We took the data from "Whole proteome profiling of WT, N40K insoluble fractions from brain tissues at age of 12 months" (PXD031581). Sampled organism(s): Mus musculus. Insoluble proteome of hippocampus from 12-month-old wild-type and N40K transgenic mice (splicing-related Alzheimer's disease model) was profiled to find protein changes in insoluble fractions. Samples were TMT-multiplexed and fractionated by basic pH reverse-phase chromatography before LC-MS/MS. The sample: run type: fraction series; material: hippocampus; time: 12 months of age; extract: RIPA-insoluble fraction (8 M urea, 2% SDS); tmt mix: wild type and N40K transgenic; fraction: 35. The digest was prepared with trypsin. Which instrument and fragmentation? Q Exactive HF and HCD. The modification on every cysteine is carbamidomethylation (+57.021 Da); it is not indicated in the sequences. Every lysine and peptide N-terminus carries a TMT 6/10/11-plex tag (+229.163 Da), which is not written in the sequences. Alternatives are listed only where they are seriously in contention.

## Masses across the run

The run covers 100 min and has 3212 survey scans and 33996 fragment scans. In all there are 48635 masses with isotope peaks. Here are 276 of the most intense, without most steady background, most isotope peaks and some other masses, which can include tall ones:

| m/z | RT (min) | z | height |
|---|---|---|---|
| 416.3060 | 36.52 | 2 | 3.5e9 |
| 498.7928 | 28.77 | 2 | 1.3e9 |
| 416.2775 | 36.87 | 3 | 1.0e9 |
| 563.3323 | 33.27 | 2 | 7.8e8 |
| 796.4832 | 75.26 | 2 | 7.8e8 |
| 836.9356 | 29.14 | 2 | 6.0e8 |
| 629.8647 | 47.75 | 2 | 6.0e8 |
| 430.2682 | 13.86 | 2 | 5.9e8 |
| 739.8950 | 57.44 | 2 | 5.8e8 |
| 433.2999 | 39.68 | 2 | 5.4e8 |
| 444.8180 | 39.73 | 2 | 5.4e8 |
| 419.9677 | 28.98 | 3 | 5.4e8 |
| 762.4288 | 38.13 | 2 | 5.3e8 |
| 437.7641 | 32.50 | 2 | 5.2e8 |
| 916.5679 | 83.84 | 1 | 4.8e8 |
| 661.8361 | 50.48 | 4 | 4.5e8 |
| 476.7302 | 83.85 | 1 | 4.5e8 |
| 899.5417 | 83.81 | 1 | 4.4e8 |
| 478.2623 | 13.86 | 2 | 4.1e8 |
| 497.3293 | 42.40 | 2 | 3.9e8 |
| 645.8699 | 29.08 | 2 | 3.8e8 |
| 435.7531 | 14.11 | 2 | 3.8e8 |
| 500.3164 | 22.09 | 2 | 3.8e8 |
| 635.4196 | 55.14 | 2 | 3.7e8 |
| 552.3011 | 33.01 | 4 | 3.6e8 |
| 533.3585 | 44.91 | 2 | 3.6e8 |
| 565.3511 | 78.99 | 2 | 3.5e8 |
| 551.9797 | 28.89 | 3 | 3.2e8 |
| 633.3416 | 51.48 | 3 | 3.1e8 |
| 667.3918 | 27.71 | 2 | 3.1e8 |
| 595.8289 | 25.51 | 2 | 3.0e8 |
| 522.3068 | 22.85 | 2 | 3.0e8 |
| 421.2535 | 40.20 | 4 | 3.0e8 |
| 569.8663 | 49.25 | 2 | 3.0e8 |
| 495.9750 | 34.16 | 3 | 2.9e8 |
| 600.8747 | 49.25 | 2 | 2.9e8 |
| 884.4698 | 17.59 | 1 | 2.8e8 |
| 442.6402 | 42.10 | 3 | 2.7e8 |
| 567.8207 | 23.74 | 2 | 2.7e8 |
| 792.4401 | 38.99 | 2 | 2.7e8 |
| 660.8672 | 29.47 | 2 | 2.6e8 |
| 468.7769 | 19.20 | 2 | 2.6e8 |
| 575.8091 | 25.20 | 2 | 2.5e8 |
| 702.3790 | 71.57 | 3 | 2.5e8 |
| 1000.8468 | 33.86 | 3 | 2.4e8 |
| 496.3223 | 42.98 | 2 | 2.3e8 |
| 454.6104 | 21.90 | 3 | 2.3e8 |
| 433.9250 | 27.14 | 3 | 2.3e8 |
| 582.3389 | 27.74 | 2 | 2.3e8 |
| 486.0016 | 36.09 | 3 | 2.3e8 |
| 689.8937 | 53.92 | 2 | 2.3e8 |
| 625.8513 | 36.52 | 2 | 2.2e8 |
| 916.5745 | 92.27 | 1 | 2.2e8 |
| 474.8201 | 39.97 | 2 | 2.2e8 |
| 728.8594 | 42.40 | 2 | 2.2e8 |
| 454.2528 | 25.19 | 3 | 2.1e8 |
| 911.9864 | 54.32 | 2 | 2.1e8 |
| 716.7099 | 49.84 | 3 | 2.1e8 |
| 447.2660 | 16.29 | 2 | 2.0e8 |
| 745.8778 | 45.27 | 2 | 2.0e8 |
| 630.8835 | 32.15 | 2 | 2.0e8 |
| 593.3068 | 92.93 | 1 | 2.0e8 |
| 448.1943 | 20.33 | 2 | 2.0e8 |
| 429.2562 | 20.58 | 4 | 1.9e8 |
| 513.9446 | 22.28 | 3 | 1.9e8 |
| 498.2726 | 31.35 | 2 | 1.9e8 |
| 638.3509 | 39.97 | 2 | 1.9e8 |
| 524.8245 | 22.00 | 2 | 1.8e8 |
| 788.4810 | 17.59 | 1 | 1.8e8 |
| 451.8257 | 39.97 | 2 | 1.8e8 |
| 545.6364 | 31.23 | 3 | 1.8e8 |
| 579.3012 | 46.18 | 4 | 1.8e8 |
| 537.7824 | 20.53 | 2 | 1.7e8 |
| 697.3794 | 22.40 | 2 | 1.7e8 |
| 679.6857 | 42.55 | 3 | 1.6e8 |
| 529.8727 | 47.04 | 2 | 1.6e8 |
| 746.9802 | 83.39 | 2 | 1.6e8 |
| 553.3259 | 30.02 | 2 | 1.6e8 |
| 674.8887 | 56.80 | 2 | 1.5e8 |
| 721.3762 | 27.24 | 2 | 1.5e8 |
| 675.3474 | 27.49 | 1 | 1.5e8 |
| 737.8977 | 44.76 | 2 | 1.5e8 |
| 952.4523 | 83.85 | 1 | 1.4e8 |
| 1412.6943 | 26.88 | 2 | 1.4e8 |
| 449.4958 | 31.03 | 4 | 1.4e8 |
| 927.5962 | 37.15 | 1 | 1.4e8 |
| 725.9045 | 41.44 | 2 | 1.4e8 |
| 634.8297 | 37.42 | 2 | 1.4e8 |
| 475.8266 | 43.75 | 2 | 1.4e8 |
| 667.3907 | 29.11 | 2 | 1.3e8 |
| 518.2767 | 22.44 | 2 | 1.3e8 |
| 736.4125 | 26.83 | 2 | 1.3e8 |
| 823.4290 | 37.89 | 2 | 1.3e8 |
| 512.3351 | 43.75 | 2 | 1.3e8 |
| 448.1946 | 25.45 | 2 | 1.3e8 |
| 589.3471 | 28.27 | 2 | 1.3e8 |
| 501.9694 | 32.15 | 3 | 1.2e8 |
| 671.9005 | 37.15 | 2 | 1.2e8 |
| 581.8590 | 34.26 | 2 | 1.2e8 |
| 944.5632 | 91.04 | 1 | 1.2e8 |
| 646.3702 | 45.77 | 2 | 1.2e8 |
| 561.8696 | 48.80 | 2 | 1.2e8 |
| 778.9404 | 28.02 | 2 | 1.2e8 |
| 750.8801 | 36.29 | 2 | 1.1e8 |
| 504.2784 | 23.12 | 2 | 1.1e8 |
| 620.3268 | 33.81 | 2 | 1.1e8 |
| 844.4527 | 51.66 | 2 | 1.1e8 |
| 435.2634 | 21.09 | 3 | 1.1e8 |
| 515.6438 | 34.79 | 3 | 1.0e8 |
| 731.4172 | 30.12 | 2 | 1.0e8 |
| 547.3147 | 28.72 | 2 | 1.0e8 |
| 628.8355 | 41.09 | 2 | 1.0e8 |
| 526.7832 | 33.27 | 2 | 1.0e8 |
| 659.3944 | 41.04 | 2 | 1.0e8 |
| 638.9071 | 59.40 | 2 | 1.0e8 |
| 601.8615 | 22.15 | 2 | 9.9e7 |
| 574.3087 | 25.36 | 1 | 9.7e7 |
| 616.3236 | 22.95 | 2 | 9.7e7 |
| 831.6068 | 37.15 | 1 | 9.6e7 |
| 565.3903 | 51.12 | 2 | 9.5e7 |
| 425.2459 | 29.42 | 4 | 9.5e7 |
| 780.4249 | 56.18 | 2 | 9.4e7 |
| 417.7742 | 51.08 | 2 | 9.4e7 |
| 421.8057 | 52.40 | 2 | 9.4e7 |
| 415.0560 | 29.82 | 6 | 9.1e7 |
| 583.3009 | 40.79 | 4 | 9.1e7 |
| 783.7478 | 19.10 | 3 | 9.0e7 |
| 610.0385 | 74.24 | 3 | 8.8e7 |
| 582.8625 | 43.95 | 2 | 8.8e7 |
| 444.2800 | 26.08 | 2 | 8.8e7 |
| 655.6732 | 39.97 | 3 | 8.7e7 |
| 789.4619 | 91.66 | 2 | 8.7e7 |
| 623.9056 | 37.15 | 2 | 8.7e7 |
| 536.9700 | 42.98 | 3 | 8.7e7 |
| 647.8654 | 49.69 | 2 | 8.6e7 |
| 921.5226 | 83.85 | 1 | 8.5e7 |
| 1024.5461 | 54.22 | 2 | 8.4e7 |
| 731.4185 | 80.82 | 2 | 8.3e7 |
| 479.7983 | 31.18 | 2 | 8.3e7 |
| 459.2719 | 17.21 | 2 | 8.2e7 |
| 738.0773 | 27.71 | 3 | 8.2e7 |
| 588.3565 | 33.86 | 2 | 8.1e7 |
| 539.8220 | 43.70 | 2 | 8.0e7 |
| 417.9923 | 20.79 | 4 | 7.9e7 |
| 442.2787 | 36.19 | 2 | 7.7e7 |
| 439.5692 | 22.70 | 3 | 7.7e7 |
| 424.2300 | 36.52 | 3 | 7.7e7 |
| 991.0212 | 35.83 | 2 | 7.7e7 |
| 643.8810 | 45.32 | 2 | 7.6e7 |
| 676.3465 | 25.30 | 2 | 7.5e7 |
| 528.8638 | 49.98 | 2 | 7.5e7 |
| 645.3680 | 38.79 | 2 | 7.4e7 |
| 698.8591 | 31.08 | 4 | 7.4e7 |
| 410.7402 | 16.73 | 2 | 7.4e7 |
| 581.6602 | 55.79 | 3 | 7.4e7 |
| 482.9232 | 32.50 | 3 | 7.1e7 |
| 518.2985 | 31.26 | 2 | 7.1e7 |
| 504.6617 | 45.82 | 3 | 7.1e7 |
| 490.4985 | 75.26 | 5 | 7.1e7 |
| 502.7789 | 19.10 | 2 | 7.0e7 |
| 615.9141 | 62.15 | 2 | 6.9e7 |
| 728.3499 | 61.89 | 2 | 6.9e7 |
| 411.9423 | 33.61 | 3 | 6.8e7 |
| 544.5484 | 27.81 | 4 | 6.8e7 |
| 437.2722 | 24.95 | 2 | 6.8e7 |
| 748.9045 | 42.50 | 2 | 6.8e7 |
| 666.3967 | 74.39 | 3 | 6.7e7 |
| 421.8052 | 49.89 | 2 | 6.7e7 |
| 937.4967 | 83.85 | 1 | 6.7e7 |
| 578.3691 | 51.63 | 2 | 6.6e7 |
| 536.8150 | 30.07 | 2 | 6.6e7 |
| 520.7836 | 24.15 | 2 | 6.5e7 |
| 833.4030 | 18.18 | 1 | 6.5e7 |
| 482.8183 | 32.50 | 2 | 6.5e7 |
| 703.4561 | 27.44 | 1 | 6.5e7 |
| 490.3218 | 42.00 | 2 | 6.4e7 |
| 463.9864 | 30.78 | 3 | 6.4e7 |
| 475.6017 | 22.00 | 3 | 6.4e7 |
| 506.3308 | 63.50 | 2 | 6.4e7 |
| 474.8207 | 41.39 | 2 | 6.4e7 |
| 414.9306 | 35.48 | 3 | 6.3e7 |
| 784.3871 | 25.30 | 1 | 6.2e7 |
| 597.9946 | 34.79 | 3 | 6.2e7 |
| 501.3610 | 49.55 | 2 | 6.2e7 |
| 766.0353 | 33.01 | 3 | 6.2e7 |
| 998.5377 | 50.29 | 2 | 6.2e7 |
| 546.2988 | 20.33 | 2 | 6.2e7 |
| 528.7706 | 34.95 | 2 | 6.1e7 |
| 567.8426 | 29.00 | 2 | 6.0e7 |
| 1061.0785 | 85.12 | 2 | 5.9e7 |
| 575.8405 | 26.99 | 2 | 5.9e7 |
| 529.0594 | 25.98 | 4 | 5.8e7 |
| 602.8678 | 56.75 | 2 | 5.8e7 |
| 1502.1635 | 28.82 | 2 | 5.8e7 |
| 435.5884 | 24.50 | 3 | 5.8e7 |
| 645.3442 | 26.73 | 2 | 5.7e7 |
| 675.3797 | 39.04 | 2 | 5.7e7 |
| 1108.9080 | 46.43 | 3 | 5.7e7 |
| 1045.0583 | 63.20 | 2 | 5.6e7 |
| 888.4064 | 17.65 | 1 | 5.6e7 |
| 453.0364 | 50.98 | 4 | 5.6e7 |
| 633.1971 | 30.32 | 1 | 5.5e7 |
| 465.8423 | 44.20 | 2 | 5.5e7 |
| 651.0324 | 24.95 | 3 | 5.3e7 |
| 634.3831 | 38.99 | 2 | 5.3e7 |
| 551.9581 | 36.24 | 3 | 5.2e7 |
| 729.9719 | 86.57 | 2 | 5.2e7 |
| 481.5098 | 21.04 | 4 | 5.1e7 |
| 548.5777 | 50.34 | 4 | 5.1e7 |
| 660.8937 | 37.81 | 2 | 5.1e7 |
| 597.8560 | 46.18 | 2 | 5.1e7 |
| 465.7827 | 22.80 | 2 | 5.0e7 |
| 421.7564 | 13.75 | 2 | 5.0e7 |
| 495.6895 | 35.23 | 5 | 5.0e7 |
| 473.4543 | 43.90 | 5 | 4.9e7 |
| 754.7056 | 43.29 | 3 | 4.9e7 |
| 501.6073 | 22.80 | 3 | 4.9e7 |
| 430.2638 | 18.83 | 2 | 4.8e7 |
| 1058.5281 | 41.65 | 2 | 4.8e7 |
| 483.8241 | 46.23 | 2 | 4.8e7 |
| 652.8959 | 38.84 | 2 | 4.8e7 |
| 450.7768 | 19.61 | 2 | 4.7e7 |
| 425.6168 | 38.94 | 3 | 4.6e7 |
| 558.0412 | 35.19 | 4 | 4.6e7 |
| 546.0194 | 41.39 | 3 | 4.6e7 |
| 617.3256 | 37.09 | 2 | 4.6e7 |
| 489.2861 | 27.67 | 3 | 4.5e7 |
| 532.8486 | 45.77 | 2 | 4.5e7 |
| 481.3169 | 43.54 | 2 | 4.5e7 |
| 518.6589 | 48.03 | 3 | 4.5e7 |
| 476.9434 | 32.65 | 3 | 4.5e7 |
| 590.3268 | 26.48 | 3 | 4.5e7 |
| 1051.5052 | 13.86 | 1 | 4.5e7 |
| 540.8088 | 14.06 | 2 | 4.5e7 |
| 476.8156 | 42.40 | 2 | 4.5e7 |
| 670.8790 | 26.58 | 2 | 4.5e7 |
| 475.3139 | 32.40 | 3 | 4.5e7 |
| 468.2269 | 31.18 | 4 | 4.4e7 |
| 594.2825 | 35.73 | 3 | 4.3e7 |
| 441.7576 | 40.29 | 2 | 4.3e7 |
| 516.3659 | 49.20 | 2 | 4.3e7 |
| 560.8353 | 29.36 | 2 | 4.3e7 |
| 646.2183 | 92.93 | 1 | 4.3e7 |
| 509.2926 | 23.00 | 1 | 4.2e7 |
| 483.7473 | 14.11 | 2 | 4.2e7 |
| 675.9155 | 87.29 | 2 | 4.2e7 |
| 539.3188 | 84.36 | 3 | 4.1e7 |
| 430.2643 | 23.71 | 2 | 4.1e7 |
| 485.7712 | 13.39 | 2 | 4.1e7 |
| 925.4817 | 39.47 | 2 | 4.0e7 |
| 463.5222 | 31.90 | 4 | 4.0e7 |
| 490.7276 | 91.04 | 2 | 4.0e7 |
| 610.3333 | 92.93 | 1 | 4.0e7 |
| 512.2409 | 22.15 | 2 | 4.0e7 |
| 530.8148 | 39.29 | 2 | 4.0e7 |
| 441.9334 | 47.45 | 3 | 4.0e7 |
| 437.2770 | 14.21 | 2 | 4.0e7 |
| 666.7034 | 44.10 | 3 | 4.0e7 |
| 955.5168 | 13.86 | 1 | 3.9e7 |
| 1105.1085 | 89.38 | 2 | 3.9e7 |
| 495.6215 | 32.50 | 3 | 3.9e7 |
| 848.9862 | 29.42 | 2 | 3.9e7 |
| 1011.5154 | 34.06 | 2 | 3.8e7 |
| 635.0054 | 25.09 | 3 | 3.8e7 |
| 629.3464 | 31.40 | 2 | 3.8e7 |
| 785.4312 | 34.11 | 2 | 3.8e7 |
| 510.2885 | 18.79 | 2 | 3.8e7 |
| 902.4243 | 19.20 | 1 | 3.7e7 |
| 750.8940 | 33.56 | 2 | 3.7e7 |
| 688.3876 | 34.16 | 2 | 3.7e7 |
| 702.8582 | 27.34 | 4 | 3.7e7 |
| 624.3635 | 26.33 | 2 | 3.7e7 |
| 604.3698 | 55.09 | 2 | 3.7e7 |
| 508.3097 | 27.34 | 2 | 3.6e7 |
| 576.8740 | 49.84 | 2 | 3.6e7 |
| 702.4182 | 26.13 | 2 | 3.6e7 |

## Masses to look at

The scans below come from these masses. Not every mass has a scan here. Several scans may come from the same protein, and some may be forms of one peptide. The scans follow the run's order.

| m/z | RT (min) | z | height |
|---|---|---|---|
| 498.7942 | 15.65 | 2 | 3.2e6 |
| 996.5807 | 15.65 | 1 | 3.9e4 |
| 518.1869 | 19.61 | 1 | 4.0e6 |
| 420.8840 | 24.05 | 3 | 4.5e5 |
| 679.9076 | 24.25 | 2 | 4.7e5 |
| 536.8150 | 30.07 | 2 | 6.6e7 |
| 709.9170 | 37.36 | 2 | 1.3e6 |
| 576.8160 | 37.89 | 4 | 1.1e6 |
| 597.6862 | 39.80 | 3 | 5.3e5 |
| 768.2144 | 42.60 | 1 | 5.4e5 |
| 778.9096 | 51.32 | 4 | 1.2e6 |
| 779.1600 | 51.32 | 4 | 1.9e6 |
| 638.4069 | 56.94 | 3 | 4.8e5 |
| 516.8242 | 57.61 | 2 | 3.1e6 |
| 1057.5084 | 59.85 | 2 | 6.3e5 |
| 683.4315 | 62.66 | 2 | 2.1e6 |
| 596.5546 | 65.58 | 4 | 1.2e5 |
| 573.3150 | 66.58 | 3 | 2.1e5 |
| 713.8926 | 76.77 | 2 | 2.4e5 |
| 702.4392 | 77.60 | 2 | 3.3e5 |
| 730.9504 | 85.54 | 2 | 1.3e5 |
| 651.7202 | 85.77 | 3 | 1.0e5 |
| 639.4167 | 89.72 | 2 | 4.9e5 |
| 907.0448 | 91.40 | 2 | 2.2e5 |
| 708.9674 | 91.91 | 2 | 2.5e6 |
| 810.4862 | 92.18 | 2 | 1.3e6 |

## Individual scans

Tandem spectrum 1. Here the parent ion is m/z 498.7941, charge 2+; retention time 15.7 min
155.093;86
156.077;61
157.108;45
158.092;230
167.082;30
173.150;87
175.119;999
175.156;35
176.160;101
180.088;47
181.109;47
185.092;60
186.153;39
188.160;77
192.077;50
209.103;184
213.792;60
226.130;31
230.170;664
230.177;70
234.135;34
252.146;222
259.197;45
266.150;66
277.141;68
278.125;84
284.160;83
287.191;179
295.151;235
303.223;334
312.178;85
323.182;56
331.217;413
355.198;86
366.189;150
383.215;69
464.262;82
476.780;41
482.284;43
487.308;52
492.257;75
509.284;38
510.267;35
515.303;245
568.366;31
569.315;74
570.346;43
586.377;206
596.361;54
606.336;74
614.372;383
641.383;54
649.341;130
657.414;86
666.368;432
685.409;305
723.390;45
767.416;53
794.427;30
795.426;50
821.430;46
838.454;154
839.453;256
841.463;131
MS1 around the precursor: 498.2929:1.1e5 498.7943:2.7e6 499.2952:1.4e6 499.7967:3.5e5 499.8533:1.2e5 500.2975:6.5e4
Sequence: TPSVAHR
Confidence: 99%
Not ruled out: none in contention
From: Disks large-associated protein 2 (Dlgap2, Q8BJ42)
Interpreted peaks:
175.119 y1
312.178 y2
383.215 y3
482.284 y4
569.315 y5
666.368 y6
331.217 b1
515.303 b3
614.372 b4
685.409 b5
157.108 y1-H2O
158.092 y1-NH3
295.151 y2-NH3
366.189 y3-NH3
649.341 y6-NH3
596.361 b4-H2O
303.223 a1
487.308 a3
586.377 a4
657.414 a5
167.082 PS-H2O internal
181.109 AH-CO internal
185.092 PS internal
209.103 AH internal
266.150 PSV-H2O internal
284.160 PSV internal
355.198 PSVA internal
492.257 PSVAH internal
230.170 whole tag

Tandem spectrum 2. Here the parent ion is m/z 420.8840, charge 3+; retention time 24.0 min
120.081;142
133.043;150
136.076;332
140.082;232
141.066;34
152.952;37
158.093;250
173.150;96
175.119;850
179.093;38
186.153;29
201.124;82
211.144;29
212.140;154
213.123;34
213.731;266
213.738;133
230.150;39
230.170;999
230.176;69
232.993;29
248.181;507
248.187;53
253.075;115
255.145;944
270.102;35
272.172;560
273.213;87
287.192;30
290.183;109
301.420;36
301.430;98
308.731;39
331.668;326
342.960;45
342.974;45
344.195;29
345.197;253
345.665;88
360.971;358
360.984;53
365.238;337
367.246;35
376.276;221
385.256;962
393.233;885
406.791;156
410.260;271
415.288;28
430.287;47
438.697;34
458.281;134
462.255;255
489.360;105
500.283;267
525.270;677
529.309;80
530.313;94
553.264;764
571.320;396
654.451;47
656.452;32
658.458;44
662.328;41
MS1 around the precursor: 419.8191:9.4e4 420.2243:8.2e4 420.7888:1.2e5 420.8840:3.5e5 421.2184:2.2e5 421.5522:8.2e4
Sequence: YCHADIPR
Confidence: 99%
Not ruled out: none in contention
From: Sacsin (Sacs, Q9JLC8)
Interpreted peaks:
175.119 y1
272.172 y2
385.256 y3
500.283 y4
571.320 y5
393.233 b1
553.264 b2
345.665 b3++
438.697 b5++
158.093 y1-NH3
255.145 y2-NH3
367.246 y3-H2O
365.238 a1
525.270 a2
662.328 a3
211.144 IP internal
133.043 C(cam) immonium
136.076 Y immonium
230.170 whole tag

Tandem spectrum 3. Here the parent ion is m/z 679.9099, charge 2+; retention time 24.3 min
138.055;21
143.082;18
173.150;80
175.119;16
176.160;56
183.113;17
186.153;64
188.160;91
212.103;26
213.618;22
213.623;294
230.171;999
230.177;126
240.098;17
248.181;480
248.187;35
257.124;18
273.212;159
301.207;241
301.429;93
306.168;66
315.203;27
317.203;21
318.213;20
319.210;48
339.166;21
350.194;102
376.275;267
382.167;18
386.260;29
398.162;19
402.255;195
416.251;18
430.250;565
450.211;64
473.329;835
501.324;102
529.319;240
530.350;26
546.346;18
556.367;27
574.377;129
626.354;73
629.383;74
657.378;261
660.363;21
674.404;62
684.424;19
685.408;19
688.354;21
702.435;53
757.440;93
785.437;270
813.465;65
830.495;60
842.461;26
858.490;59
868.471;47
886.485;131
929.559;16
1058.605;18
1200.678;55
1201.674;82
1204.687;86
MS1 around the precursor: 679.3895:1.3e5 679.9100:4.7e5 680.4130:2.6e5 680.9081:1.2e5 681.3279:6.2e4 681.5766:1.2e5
Sequence: AEVQQTPK
Confidence: 99%
Not ruled out: none in contention
From: Huntingtin (Htt, P42859)
Interpreted peaks:
376.275 y1
473.329 y2
574.377 y3
702.435 y4
830.495 y5
929.559 y6
1058.605 y7
301.207 b1
430.250 b2
529.319 b3
657.378 b4
785.437 b5
886.485 b6
556.367 y3-H2O
684.424 y4-H2O
685.408 y4-NH3
813.465 y5-NH3
868.471 b6-H2O
273.212 a1
402.255 a2
501.324 a3
629.383 a4
757.440 a5
858.490 a6
257.124 QQ internal
230.171 whole tag

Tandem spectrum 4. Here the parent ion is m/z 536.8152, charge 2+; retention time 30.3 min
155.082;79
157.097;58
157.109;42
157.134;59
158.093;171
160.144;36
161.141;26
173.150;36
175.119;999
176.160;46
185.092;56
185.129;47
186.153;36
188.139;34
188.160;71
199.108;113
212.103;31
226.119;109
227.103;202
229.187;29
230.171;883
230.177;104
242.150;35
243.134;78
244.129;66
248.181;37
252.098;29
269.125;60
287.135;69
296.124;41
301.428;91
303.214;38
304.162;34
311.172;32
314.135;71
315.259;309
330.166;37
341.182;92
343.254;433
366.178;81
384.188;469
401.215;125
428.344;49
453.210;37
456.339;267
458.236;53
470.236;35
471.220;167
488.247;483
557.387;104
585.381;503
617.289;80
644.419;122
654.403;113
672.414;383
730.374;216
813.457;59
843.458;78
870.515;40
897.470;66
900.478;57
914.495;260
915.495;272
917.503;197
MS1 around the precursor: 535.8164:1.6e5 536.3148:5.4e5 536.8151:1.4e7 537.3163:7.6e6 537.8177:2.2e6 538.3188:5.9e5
Sequence: IIESPER
Confidence: 99%
Not ruled out: none in contention
From: Disks large-associated protein 2 (Dlgap2, Q8BJ42)
Interpreted peaks:
175.119 y1
304.162 y2
401.215 y3
488.247 y4
617.289 y5
730.374 y6
343.254 b1
456.339 b2
585.381 b3
672.414 b4
157.109 y1-H2O
158.093 y1-NH3
287.135 y2-NH3
384.188 y3-NH3
470.236 y4-H2O
471.220 y4-NH3
654.403 b4-H2O
315.259 a1
428.344 a2
557.387 a3
644.419 a4
157.097 SP-CO internal
185.092 SP internal
199.108 PE-CO internal
227.103 PE internal
243.134 IE internal
296.124 ESP-H2O internal
314.135 ESP internal
330.166 IES internal
230.171 whole tag

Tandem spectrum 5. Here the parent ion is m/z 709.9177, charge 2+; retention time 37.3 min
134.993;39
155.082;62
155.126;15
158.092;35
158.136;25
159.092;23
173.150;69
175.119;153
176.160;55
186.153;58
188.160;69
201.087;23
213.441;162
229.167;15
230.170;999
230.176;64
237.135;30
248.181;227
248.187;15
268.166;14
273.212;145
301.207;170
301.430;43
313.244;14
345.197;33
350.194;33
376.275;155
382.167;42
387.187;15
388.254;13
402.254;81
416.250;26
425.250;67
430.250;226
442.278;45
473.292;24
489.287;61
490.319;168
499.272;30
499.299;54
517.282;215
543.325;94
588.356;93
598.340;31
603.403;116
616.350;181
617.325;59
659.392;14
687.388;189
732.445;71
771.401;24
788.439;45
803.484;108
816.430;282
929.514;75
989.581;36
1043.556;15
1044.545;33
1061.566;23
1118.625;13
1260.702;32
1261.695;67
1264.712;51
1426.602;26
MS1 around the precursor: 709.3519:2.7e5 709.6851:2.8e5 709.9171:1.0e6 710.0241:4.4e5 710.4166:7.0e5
Sequence: AESVAEINK
Confidence: 99%
Not ruled out: none in contention
From: Sacsin (Sacs, Q9JLC8)
Interpreted peaks:
376.275 y1
490.319 y2
603.403 y3
732.445 y4
803.484 y5
989.581 y7
1118.625 y8
301.207 b1
430.250 b2
517.282 b3
616.350 b4
687.388 b5
816.430 b6
929.514 b7
1043.556 b8
473.292 y2-NH3
499.272 b3-H2O
598.340 b4-H2O
273.212 a1
402.254 a2
489.287 a3
588.356 a4
659.392 a5
788.439 a6
201.087 AE internal
387.187 ESVA internal
230.170 whole tag
Another precursor seems to contribute: WSGGPGPREEDADTPGLR, 3+, precursor 709.35. Ions: y1 175.119, y4 442.278, y5 543.325, b4 617.325, b6 771.401

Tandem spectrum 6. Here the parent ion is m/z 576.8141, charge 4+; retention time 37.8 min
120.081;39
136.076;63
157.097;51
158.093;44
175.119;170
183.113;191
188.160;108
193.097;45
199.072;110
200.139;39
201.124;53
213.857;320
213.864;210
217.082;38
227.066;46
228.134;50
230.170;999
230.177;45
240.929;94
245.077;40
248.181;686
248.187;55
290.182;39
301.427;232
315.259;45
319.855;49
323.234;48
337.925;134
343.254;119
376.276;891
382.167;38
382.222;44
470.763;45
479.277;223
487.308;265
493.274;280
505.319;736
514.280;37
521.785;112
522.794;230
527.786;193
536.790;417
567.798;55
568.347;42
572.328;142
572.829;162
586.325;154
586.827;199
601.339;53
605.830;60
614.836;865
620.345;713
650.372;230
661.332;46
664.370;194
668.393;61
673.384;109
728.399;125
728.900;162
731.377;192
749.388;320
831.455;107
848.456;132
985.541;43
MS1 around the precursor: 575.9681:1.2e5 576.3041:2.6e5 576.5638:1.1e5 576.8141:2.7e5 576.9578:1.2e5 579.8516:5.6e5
Sequence: GLREYHSVGVQ[Deamidated]VEDEK
Confidence: 65%
Not ruled out: GLREYHSVGVQVEDEK at M+1 (25%)
The extra dalton could be deamidation or an isotope peak.
From: Disks large-associated protein 2 (Dlgap2, Q8BJ42)
Interpreted peaks for the leading candidate:
376.276 y1
505.319 y2
620.345 y3
749.388 y4
848.456 y5
985.541 b6
493.274 b6++
536.790 b7++
586.325 b8++
614.836 b9++
664.370 b10++
487.308 y2-H2O
731.377 y4-H2O
668.393 b4-NH3
831.455 b5-NH3
527.786 b7-H2O++
605.830 b9-H2O++
157.097 VG internal
217.082 ED-CO internal
227.066 ED-H2O internal
245.077 ED internal
136.076 Y immonium
230.170 whole tag
586.827 b8++ isotope

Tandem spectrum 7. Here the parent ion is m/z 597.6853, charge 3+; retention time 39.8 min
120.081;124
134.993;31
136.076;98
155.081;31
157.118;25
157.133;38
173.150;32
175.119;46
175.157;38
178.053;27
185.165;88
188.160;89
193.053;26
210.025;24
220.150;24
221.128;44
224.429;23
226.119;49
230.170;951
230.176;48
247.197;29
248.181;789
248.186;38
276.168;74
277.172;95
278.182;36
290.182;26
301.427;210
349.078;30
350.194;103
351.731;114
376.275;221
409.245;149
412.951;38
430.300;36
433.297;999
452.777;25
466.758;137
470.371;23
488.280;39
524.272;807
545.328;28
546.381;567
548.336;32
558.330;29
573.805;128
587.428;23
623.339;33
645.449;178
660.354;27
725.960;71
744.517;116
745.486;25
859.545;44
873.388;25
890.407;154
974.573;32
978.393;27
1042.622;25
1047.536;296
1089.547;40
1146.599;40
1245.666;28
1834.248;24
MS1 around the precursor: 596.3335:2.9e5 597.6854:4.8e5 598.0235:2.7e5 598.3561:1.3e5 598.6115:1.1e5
Sequence: KDDDDVVIGK
Confidence: 99%
Not ruled out: none in contention
From: Actin-related protein 2/3 complex subunit 2 (Arpc2, Q9CVB6)
Interpreted peaks:
376.275 y1
433.297 y2
546.381 y3
645.449 y4
744.517 y5
859.545 y6
974.573 y7
587.428 b1
351.731 b2++
409.245 b3++
466.758 b4++
1047.536 b5
524.272 b5++
1146.599 b6
573.805 b6++
1245.666 b7
623.339 b7++
230.170 whole tag

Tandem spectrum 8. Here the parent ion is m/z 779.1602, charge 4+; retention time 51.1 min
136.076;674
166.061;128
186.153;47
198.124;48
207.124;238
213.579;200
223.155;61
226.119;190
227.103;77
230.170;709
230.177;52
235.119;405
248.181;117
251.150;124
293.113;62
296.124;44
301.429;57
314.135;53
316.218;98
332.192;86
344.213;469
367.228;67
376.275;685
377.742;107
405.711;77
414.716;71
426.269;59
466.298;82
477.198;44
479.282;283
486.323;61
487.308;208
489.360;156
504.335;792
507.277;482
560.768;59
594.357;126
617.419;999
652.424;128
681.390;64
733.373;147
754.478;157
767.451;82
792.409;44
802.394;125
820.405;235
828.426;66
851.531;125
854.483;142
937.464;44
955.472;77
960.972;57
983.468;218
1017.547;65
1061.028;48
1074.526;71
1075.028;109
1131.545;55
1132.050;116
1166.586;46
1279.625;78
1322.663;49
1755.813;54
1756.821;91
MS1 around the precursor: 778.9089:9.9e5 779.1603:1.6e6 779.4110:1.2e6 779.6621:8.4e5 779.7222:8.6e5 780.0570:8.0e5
Sequence: NYPESYPQLPRDETVENPHLQK at M+1
Confidence: 65%
Not ruled out: NYPESYPQ[Deamidated]LPRDETVENPHLQK (15%); NYPESYPQLPRDETVEN[Deamidated]PHLQK (5%)
From: Protein SCAI (Scai, Q8C8N2)
Interpreted peaks for the leading candidate:
376.275 y1
504.335 y2
617.419 y3
754.478 y4
377.742 y4++
851.531 y5
426.269 y5++
344.213 b1
507.277 b2
733.373 b4
820.405 b5
983.468 b6
1074.526 b16++
1131.545 b17++
486.323 y2-H2O
487.308 y2-NH3
802.394 b5-H2O
316.218 a1
479.282 a2
792.409 a5
955.472 a6
198.124 PQ-CO internal
207.124 PH-CO internal
223.155 HL-CO internal
226.119 PQ internal
227.103 PE internal
235.119 PH internal
251.150 HL internal
296.124 PES-H2O internal
314.135 PES internal
477.198 YPES internal
136.076 Y immonium
230.170 whole tag
1075.028 b16++ isotope
1132.050 b17++ isotope

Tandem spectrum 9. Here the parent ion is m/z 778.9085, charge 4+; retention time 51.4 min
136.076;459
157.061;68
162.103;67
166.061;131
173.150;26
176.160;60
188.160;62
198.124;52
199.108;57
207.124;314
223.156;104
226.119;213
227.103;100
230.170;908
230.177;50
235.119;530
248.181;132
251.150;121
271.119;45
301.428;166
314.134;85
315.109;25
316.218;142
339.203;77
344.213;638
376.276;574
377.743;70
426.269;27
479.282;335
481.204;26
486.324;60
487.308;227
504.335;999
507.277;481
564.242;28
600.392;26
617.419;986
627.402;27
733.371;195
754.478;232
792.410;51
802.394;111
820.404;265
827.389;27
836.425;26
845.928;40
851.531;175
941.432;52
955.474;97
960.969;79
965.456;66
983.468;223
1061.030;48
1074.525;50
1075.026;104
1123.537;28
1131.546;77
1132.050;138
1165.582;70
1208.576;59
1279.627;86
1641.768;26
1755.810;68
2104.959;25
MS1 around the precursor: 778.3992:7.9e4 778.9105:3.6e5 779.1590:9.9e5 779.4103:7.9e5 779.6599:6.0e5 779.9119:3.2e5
Sequence: NYPESYPQLPRDETVENPHLQK
Confidence: 99%
Not ruled out: none in contention
From: Protein SCAI (Scai, Q8C8N2)
Interpreted peaks:
376.276 y1
504.335 y2
617.419 y3
754.478 y4
377.743 y4++
851.531 y5
426.269 y5++
344.213 b1
507.277 b2
733.371 b4
820.404 b5
983.468 b6
1208.576 b8
1074.525 b16++
1131.546 b17++
486.324 y2-H2O
487.308 y2-NH3
600.392 y3-NH3
802.394 b5-H2O
965.456 b6-H2O
836.425 b12-H2O++
316.218 a1
479.282 a2
792.410 a5
955.474 a6
198.124 PQ-CO internal
199.108 PE-CO internal
207.124 PH-CO internal
223.156 HL-CO internal
226.119 PQ internal
227.103 PE internal
235.119 PH internal
251.150 HL internal
314.134 PES internal
339.203 PQL internal
136.076 Y immonium
230.170 whole tag
1075.026 b16++ isotope
1132.050 b17++ isotope

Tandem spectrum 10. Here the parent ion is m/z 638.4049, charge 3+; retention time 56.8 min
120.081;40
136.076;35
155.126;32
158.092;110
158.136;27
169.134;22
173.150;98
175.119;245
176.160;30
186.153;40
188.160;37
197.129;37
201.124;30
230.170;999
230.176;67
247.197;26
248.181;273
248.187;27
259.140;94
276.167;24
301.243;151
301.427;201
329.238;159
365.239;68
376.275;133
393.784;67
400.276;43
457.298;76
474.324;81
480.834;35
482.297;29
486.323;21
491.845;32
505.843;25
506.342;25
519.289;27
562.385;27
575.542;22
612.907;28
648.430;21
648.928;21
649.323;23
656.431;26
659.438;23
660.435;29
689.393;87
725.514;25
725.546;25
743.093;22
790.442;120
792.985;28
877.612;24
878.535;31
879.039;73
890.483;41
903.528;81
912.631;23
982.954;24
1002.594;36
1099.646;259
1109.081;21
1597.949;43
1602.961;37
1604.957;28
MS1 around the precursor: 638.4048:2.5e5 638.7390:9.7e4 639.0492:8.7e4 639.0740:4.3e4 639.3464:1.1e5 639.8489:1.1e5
Sequence: VAGKPVLTAVSGVTR
Confidence: 99%
Not ruled out: none in contention
From: Zinc finger CCCH domain-containing protein 11A (Zc3h11a, Q6NZF1)
Interpreted peaks:
175.119 y1
276.167 y2
519.289 y5
689.393 y7
790.442 y8
903.528 y9
1002.594 y10
1099.646 y11
792.985 y14++
329.238 b1
400.276 b2
457.298 b3
505.843 b6++
562.385 b7++
612.907 b8++
648.430 b9++
158.092 y1-NH3
259.140 y2-NH3
301.243 a1
482.297 PVLTA internal
486.323 AGK internal
230.170 whole tag
506.342 b6++ isotope
648.928 b9++ isotope

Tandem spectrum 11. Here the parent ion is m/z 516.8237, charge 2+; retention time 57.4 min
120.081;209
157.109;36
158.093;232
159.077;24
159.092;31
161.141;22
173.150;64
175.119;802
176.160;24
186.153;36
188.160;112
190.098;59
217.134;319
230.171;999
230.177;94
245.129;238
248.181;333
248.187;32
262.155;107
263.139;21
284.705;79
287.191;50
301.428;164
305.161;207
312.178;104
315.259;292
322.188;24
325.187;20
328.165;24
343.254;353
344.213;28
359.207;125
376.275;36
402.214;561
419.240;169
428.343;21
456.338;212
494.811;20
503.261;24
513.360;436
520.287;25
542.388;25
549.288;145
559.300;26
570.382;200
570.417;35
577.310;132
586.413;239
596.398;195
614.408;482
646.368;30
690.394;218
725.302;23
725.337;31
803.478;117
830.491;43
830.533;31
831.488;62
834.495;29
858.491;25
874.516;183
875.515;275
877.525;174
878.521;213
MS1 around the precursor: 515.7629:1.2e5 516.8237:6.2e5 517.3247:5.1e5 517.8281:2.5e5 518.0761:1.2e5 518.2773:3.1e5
Sequence: LLGTPFR
Confidence: 99%
Not ruled out: none in contention
From: Huntingtin (Htt, P42859) (or a close relative)
Interpreted peaks:
175.119 y1
322.188 y2
419.240 y3
520.287 y4
577.310 y5
690.394 y6
343.254 b1
456.338 b2
513.360 b3
614.408 b4
157.109 y1-H2O
158.093 y1-NH3
305.161 y2-NH3
402.214 y3-NH3
503.261 y4-NH3
559.300 y5-H2O
596.398 b4-H2O
315.259 a1
428.343 a2
586.413 a4
159.077 GT internal
217.134 PF-CO internal
245.129 PF internal
120.081 F immonium
230.171 whole tag

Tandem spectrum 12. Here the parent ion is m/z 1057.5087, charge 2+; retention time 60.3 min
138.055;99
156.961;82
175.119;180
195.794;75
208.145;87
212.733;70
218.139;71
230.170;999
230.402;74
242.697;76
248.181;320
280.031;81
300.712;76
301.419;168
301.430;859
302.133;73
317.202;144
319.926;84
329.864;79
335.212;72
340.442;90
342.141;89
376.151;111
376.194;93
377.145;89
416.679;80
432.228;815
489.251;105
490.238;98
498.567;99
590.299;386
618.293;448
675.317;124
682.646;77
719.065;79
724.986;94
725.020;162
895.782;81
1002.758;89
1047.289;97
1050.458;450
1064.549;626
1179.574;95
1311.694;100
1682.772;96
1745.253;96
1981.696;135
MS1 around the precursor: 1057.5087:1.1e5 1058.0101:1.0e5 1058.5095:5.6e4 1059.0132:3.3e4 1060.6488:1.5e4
Sequence: SDGEGPYDFGGVLTNSNR
Confidence: 99%
Not ruled out: none in contention
From: Protein SCAI (Scai, Q8C8N2)
Interpreted peaks:
175.119 y1
376.194 y3
490.238 y4
1064.549 y10
1179.574 y11
1682.772 y16
317.202 b1
432.228 b2
489.251 b3
618.293 b4
675.317 b5
1050.458 b8
590.299 a4
376.151 PYD internal
377.145 DFGG internal
230.170 whole tag

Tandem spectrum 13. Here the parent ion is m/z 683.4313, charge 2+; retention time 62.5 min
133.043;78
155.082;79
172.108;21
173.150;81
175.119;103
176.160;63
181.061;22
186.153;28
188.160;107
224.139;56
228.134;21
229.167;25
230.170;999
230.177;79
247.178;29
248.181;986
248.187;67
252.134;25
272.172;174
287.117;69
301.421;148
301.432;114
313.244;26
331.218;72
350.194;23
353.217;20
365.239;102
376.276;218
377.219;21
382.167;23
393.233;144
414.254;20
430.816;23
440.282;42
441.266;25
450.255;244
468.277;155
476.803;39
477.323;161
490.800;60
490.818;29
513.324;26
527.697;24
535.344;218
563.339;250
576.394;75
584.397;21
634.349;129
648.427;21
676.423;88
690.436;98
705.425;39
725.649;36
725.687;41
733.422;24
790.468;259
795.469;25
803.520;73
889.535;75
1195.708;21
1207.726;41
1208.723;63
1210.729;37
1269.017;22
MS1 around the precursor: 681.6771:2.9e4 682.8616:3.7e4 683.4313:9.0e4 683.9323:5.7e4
Sequence: YGLLNVTK
Confidence: 99%
Not ruled out: none in contention
From: Rho GTPase-activating protein 12 (Arhgap12, Q8C0D4)
Interpreted peaks:
376.276 y1
477.323 y2
576.394 y3
690.436 y4
803.520 y5
393.233 b1
450.255 b2
563.339 b3
676.423 b4
790.468 b5
889.535 b6
365.239 a1
535.344 a3
648.427 a4
230.170 whole tag

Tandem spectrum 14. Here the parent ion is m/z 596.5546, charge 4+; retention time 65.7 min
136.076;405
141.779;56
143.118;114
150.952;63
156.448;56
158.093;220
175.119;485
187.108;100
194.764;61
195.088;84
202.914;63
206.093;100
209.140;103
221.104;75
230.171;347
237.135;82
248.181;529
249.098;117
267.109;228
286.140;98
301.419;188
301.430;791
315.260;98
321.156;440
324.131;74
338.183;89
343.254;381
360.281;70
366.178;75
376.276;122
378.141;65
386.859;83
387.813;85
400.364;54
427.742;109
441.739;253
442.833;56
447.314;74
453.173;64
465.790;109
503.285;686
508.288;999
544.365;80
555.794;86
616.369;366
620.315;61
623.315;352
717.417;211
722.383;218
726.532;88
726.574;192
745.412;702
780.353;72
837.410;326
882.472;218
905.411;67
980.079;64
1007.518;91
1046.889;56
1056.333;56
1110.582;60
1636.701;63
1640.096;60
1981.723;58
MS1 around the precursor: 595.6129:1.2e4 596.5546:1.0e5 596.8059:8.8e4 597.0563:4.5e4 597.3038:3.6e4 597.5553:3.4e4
Sequence: LCIEHVEEHGLDVDGIYR
Confidence: 99%
Not ruled out: none in contention
From: Rho GTPase-activating protein 12 (Arhgap12, Q8C0D4)
Interpreted peaks:
175.119 y1
338.183 y2
508.288 y4
623.315 y5
722.383 y6
837.410 y7
1007.518 y9
343.254 b1
503.285 b2
616.369 b3
745.412 b4
882.472 b5
441.739 b5++
1110.582 b7
555.794 b7++
620.315 b8++
158.093 y1-NH3
321.156 y2-NH3
315.260 a1
717.417 a4
195.088 HG internal
209.140 HV-CO internal
237.135 HV internal
249.098 EH-H2O internal
267.109 EH internal
286.140 GLD internal
324.131 EHG internal
366.178 EHV internal
453.173 EEHG internal
136.076 Y immonium
230.171 whole tag

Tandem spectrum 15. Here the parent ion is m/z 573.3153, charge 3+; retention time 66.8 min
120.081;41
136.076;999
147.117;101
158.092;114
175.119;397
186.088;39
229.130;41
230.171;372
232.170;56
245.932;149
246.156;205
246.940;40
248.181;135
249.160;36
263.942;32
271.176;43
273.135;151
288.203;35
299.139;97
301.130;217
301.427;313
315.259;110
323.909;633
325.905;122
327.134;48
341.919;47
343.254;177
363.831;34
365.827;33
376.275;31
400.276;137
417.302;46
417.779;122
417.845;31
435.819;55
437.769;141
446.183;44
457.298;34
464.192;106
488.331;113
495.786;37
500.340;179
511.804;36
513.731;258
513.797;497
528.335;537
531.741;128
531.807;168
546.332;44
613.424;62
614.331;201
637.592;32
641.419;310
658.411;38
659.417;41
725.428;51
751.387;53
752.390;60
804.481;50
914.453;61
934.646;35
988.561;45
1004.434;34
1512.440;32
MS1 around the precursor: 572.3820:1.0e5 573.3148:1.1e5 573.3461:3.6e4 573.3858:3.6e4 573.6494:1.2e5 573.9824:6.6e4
Sequence: IGQLYYHYYLR
Confidence: 99%
Not ruled out: none in contention
From: Protein SCAI (Scai, Q8C8N2)
Interpreted peaks:
175.119 y1
288.203 y2
614.331 y4
751.387 y5
914.453 y6
343.254 b1
400.276 b2
528.335 b3
641.419 b4
804.481 b5
158.092 y1-NH3
271.176 y2-NH3
315.259 a1
500.340 a3
613.424 a4
464.192 YYH internal
136.076 Y immonium
230.171 whole tag

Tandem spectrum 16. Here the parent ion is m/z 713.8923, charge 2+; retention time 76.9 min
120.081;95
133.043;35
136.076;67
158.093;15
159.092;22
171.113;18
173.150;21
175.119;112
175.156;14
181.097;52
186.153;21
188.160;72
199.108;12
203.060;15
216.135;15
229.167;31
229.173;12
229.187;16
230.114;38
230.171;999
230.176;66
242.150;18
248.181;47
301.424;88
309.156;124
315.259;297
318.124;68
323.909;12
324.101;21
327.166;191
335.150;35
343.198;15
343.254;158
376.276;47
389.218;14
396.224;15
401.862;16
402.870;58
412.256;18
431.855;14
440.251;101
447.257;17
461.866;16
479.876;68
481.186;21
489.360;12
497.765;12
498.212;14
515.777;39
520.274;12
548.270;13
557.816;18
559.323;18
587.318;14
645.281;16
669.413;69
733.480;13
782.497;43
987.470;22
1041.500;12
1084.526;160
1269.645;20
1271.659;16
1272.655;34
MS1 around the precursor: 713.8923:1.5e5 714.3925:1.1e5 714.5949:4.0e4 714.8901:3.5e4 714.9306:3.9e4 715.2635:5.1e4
Sequence: IPTQLFYCR
Confidence: 99%
Not ruled out: none in contention
From: Volume-regulated anion channel subunit LRRC8A (Lrrc8a, Q80WG5)
Interpreted peaks:
175.119 y1
335.150 y2
498.212 y3
645.281 y4
987.470 y7
1084.526 y8
343.254 b1
669.413 b4
782.497 b5
158.093 y1-NH3
318.124 y2-NH3
481.186 y3-NH3
315.259 a1
309.156 PTQ-H2O internal
327.166 PTQ internal
343.198 TQL internal
389.218 QLF internal
440.251 PTQL internal
587.318 PTQLF internal
120.081 F immonium
133.043 C(cam) immonium
136.076 Y immonium
230.171 whole tag

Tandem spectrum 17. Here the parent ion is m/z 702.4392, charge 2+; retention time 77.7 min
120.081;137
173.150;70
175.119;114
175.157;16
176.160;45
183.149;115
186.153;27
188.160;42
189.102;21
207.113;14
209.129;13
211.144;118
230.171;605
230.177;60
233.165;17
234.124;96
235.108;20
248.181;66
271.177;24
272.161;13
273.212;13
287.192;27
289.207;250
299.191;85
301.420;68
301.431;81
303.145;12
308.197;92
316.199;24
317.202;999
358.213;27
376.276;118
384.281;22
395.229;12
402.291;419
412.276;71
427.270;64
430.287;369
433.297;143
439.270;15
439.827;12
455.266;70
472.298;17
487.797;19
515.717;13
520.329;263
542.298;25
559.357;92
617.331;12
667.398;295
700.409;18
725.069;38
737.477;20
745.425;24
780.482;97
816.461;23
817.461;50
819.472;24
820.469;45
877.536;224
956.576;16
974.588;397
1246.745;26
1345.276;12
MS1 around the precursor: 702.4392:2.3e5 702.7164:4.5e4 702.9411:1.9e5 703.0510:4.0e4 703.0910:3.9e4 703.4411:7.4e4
Sequence: SIPPLFSGK
Confidence: 99%
Not ruled out: none in contention
From: Sacsin (Sacs, Q9JLC8)
Interpreted peaks:
376.276 y1
433.297 y2
520.329 y3
667.398 y4
780.482 y5
877.536 y6
439.270 y6++
974.588 y7
487.797 y7++
317.202 b1
430.287 b2
737.477 b5
956.576 y7-H2O
412.276 b2-H2O
289.207 a1
402.291 a2
183.149 IP-CO internal
207.113 FS-CO internal
211.144 IP internal
235.108 FS internal
308.197 IPP internal
358.213 PLF internal
455.266 PPLF internal
542.298 PPLFS internal
120.081 F immonium
230.171 whole tag

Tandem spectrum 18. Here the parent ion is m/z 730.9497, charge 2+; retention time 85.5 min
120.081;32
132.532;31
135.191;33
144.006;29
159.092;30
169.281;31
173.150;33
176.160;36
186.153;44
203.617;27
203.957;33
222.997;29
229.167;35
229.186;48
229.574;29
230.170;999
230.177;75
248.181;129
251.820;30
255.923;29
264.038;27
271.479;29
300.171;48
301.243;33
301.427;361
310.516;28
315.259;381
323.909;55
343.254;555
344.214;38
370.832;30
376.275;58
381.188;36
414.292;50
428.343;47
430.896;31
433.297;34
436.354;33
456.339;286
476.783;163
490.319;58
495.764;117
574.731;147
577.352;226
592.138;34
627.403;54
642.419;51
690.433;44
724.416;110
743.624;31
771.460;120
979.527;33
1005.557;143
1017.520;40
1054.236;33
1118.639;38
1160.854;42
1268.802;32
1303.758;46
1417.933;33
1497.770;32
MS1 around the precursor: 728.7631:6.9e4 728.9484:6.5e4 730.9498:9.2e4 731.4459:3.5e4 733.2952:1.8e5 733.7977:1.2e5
Sequence: LIWEISGGK
Confidence: 99%
Not ruled out: none in contention
From: Zinc finger CCCH domain-containing protein 11A (Zc3h11a, Q6NZF1)
Interpreted peaks:
376.275 y1
433.297 y2
490.319 y3
577.352 y4
690.433 y5
1005.557 y7
1118.639 y8
343.254 b1
456.339 b2
642.419 b3
771.460 b4
315.259 a1
428.343 a2
159.092 W immonium
230.170 whole tag

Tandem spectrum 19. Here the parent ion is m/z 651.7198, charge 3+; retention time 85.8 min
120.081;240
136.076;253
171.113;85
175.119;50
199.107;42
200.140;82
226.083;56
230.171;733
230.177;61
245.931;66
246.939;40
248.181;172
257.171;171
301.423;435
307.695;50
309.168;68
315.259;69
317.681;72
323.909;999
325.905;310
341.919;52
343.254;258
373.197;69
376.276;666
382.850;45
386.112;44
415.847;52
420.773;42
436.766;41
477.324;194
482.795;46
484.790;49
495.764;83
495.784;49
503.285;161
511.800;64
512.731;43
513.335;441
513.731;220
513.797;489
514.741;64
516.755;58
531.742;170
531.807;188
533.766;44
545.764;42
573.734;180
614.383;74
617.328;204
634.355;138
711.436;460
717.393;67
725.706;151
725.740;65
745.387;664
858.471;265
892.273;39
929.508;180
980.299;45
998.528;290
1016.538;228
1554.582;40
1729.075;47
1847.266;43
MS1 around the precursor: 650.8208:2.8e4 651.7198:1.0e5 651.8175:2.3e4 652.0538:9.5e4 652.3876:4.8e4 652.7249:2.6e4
Sequence: LCNQIASLLPTHK
Confidence: 99%
Not ruled out: none in contention
From: Sacsin (Sacs, Q9JLC8)
Interpreted peaks:
376.276 y1
513.335 y2
257.171 y2++
614.383 y3
307.695 y3++
711.436 y4
343.254 b1
503.285 b2
617.328 b3
745.387 b4
858.471 b5
929.508 b6
1016.538 b7
998.528 b7-H2O
315.259 a1
717.393 a4
230.171 whole tag

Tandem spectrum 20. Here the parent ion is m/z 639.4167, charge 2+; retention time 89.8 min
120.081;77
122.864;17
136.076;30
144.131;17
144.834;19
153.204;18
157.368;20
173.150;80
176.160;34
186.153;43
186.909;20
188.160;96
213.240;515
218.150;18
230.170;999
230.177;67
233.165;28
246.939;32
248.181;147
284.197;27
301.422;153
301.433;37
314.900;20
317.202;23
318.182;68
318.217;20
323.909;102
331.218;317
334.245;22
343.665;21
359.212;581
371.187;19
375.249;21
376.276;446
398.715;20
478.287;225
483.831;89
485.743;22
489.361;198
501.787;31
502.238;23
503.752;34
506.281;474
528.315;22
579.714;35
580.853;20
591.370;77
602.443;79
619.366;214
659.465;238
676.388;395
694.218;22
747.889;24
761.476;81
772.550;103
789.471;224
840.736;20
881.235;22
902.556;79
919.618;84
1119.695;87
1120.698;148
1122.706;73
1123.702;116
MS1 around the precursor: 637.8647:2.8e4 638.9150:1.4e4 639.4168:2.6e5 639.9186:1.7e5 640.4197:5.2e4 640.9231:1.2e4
Sequence: EFLGLLK
Confidence: 99%
Not ruled out: none in contention
From: Sacsin (Sacs, Q9JLC8)
Interpreted peaks:
376.276 y1
489.361 y2
602.443 y3
659.465 y4
772.550 y5
919.618 y6
359.212 b1
506.281 b2
619.366 b3
676.388 b4
789.471 b5
902.556 b6
331.218 a1
478.287 a2
591.370 a3
761.476 a5
284.197 LGL internal
318.182 FLG internal
120.081 F immonium
230.170 whole tag

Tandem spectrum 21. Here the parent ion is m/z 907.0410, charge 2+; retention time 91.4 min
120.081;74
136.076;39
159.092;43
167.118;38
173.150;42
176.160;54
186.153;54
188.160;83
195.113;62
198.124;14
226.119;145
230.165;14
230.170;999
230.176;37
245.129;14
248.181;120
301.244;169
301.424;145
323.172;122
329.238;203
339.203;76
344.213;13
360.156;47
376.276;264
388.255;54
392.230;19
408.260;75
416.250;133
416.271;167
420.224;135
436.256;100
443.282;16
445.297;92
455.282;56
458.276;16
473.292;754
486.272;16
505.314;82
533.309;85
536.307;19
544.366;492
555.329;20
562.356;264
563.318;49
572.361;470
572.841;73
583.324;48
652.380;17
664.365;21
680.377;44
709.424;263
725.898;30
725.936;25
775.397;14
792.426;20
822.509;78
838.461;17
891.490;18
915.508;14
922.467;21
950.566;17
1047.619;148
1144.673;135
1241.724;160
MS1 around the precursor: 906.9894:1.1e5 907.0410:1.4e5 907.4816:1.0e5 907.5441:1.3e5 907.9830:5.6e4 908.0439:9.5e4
Sequence: VSGVPPPQIFWK
Confidence: 99%
Not ruled out: none in contention
From: Palladin (Palld, Q9ET54)
Interpreted peaks:
376.276 y1
562.356 y2
709.424 y3
822.509 y4
950.566 y5
1047.619 y6
1144.673 y7
572.841 y7++
1241.724 y8
329.238 b1
416.271 b2
473.292 b3
572.361 b4
455.282 b3-H2O
301.244 a1
445.297 a3
544.366 a4
167.118 PP-CO internal
195.113 PP internal
198.124 PQ-CO internal
226.119 PQ internal
323.172 PPQ internal
339.203 PQI internal
420.224 PPPQ internal
436.256 PPQI internal
486.272 PQIF internal
533.309 PPPQI internal
583.324 PPQIF internal
680.377 PPPQIF internal
120.081 F immonium
159.092 W immonium
230.170 whole tag
Another precursor seems to contribute: WFPFDVQQCK, 2+, precursor 906.98. Ions: y2 536.307, b2 563.318, y3 664.365, y4 792.426, y5 891.490, b5 922.467

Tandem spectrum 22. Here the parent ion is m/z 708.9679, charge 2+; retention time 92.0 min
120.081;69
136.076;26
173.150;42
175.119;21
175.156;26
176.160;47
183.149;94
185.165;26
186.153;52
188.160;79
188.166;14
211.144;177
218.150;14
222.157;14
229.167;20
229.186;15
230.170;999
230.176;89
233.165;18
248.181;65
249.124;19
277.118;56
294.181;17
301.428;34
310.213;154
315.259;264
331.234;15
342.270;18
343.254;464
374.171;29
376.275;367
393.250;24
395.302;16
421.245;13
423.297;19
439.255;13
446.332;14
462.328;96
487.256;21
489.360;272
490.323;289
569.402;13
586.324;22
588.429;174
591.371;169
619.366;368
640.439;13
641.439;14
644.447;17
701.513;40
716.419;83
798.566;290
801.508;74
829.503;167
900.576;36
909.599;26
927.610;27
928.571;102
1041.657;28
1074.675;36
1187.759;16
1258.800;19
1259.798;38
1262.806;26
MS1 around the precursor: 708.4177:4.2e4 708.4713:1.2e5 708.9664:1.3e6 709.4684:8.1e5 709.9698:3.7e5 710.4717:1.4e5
Sequence: LFEPLVIK
Confidence: 99%
Not ruled out: none in contention
From: Huntingtin (Htt, P42859)
Interpreted peaks:
376.275 y1
489.360 y2
588.429 y3
701.513 y4
798.566 y5
927.610 y6
1074.675 y7
343.254 b1
490.323 b2
619.366 b3
716.419 b4
829.503 b5
928.571 b6
1041.657 b7
909.599 y6-H2O
315.259 a1
462.328 a2
591.371 a3
801.508 a5
900.576 a6
183.149 PL-CO internal
211.144 PL internal
249.124 FE-CO internal
277.118 FE internal
310.213 PLV internal
374.171 FEP internal
423.297 PLVI internal
439.255 EPLV internal
487.256 FEPL internal
120.081 F immonium
230.170 whole tag

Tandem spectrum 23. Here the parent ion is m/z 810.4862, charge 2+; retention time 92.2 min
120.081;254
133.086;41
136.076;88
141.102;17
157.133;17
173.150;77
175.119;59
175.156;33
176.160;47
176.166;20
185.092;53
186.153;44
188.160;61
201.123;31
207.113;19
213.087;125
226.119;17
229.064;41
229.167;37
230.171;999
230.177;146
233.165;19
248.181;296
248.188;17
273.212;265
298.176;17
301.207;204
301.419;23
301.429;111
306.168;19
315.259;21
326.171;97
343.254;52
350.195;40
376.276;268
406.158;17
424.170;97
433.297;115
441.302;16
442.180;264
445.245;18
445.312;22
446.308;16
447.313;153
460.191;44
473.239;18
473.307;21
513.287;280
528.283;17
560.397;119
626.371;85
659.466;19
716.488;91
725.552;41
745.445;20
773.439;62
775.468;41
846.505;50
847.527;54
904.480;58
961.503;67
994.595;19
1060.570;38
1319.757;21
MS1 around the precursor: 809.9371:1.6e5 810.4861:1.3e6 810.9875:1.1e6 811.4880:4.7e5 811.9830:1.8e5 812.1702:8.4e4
Sequence: APDIFMGVLAK
Confidence: 99%
Not ruled out: none in contention
From: Protein SAAL1 (Saal1, Q9D2C2)
Interpreted peaks:
376.276 y1
447.313 y2
560.397 y3
659.466 y4
716.488 y5
847.527 y6
994.595 y7
1319.757 y10
301.207 b1
513.287 b3
626.371 b4
773.439 b5
904.480 b6
961.503 b7
1060.570 b8
273.212 a1
745.445 a5
326.171 PDI internal
473.239 PDIF internal
120.081 F immonium
230.171 whole tag

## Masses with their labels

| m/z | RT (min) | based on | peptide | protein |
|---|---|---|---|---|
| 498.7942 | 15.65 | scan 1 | TPSVAHR | Dlgap2 |
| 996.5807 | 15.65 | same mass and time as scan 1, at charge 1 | TPSVAHR | Dlgap2 |
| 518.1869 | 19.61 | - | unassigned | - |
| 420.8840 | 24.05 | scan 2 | YCHADIPR | Sacs |
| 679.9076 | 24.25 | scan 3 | AEVQQTPK | Htt |
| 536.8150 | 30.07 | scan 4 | IIESPER | Dlgap2 |
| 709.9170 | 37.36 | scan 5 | AESVAEINK | Sacs |
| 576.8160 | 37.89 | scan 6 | GLREYHSVGVQ[Deamidated]VEDEK (uncertain) | Dlgap2 |
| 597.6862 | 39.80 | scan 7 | KDDDDVVIGK | Arpc2 |
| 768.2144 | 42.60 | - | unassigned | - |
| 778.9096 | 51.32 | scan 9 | NYPESYPQLPRDETVENPHLQK | Scai |
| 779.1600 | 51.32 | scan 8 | NYPESYPQLPRDETVENPHLQK at M+1 (modification uncertain) | Scai |
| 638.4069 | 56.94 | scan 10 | VAGKPVLTAVSGVTR | Zc3h11a |
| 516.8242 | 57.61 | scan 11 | LLGTPFR | Htt (or a close relative) |
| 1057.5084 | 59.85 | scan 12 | SDGEGPYDFGGVLTNSNR | Scai |
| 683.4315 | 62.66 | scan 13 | YGLLNVTK | Arhgap12 |
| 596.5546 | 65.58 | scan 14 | LCIEHVEEHGLDVDGIYR | Arhgap12 |
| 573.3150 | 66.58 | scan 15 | IGQLYYHYYLR | Scai |
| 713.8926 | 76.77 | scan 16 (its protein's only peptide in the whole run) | IPTQLFYCR | Lrrc8a (rests on one peptide) |
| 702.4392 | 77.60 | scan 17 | SIPPLFSGK | Sacs |
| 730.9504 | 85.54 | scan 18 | LIWEISGGK | Zc3h11a |
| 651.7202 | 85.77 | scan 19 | LCNQIASLLPTHK | Sacs |
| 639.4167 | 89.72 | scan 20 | EFLGLLK | Sacs |
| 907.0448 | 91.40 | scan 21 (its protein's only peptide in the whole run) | VSGVPPPQIFWK | Palld (rests on one peptide) |
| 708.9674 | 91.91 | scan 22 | LFEPLVIK | Htt |
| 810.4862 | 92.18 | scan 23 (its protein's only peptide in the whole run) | APDIFMGVLAK | Saal1 (rests on one peptide) |

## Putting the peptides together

- Scans 1, 4 and 6: 3 peptides of Disks large-associated protein 2 (Dlgap2, Q8BJ42). These scans cover residues 314-320, 751-766 and 980-986 of its 1059 residues.
- Scans 2, 5, 17, 19 and 20: 5 peptides of Sacsin (Sacs, Q9JLC8). These scans cover residues 890-902, 2169-2177, 2282-2288, 2485-2492 and 4277-4285 of its 4582 residues.
- Scans 3, 11 and 22: 3 peptides of Huntingtin (Htt, P42859). These scans cover residues 1404-1411, 1831-1838 and 1975-1981 of its 3119 residues. 1 of the peptides could also come from a close relative.
- Scans 8, 9, 12 and 15: 3 peptides of Protein SCAI (Scai, Q8C8N2). These scans cover residues 130-140, 378-395 and 562-583 of its 606 residues.
- Scans 10 and 18: 2 peptides of Zinc finger CCCH domain-containing protein 11A (Zc3h11a, Q6NZF1). These scans cover residues 574-588 and 758-766 of its 792 residues.
- Scans 13 and 14: 2 peptides of Rho GTPase-activating protein 12 (Arhgap12, Q8C0D4). These scans cover residues 459-466 and 667-684 of its 838 residues.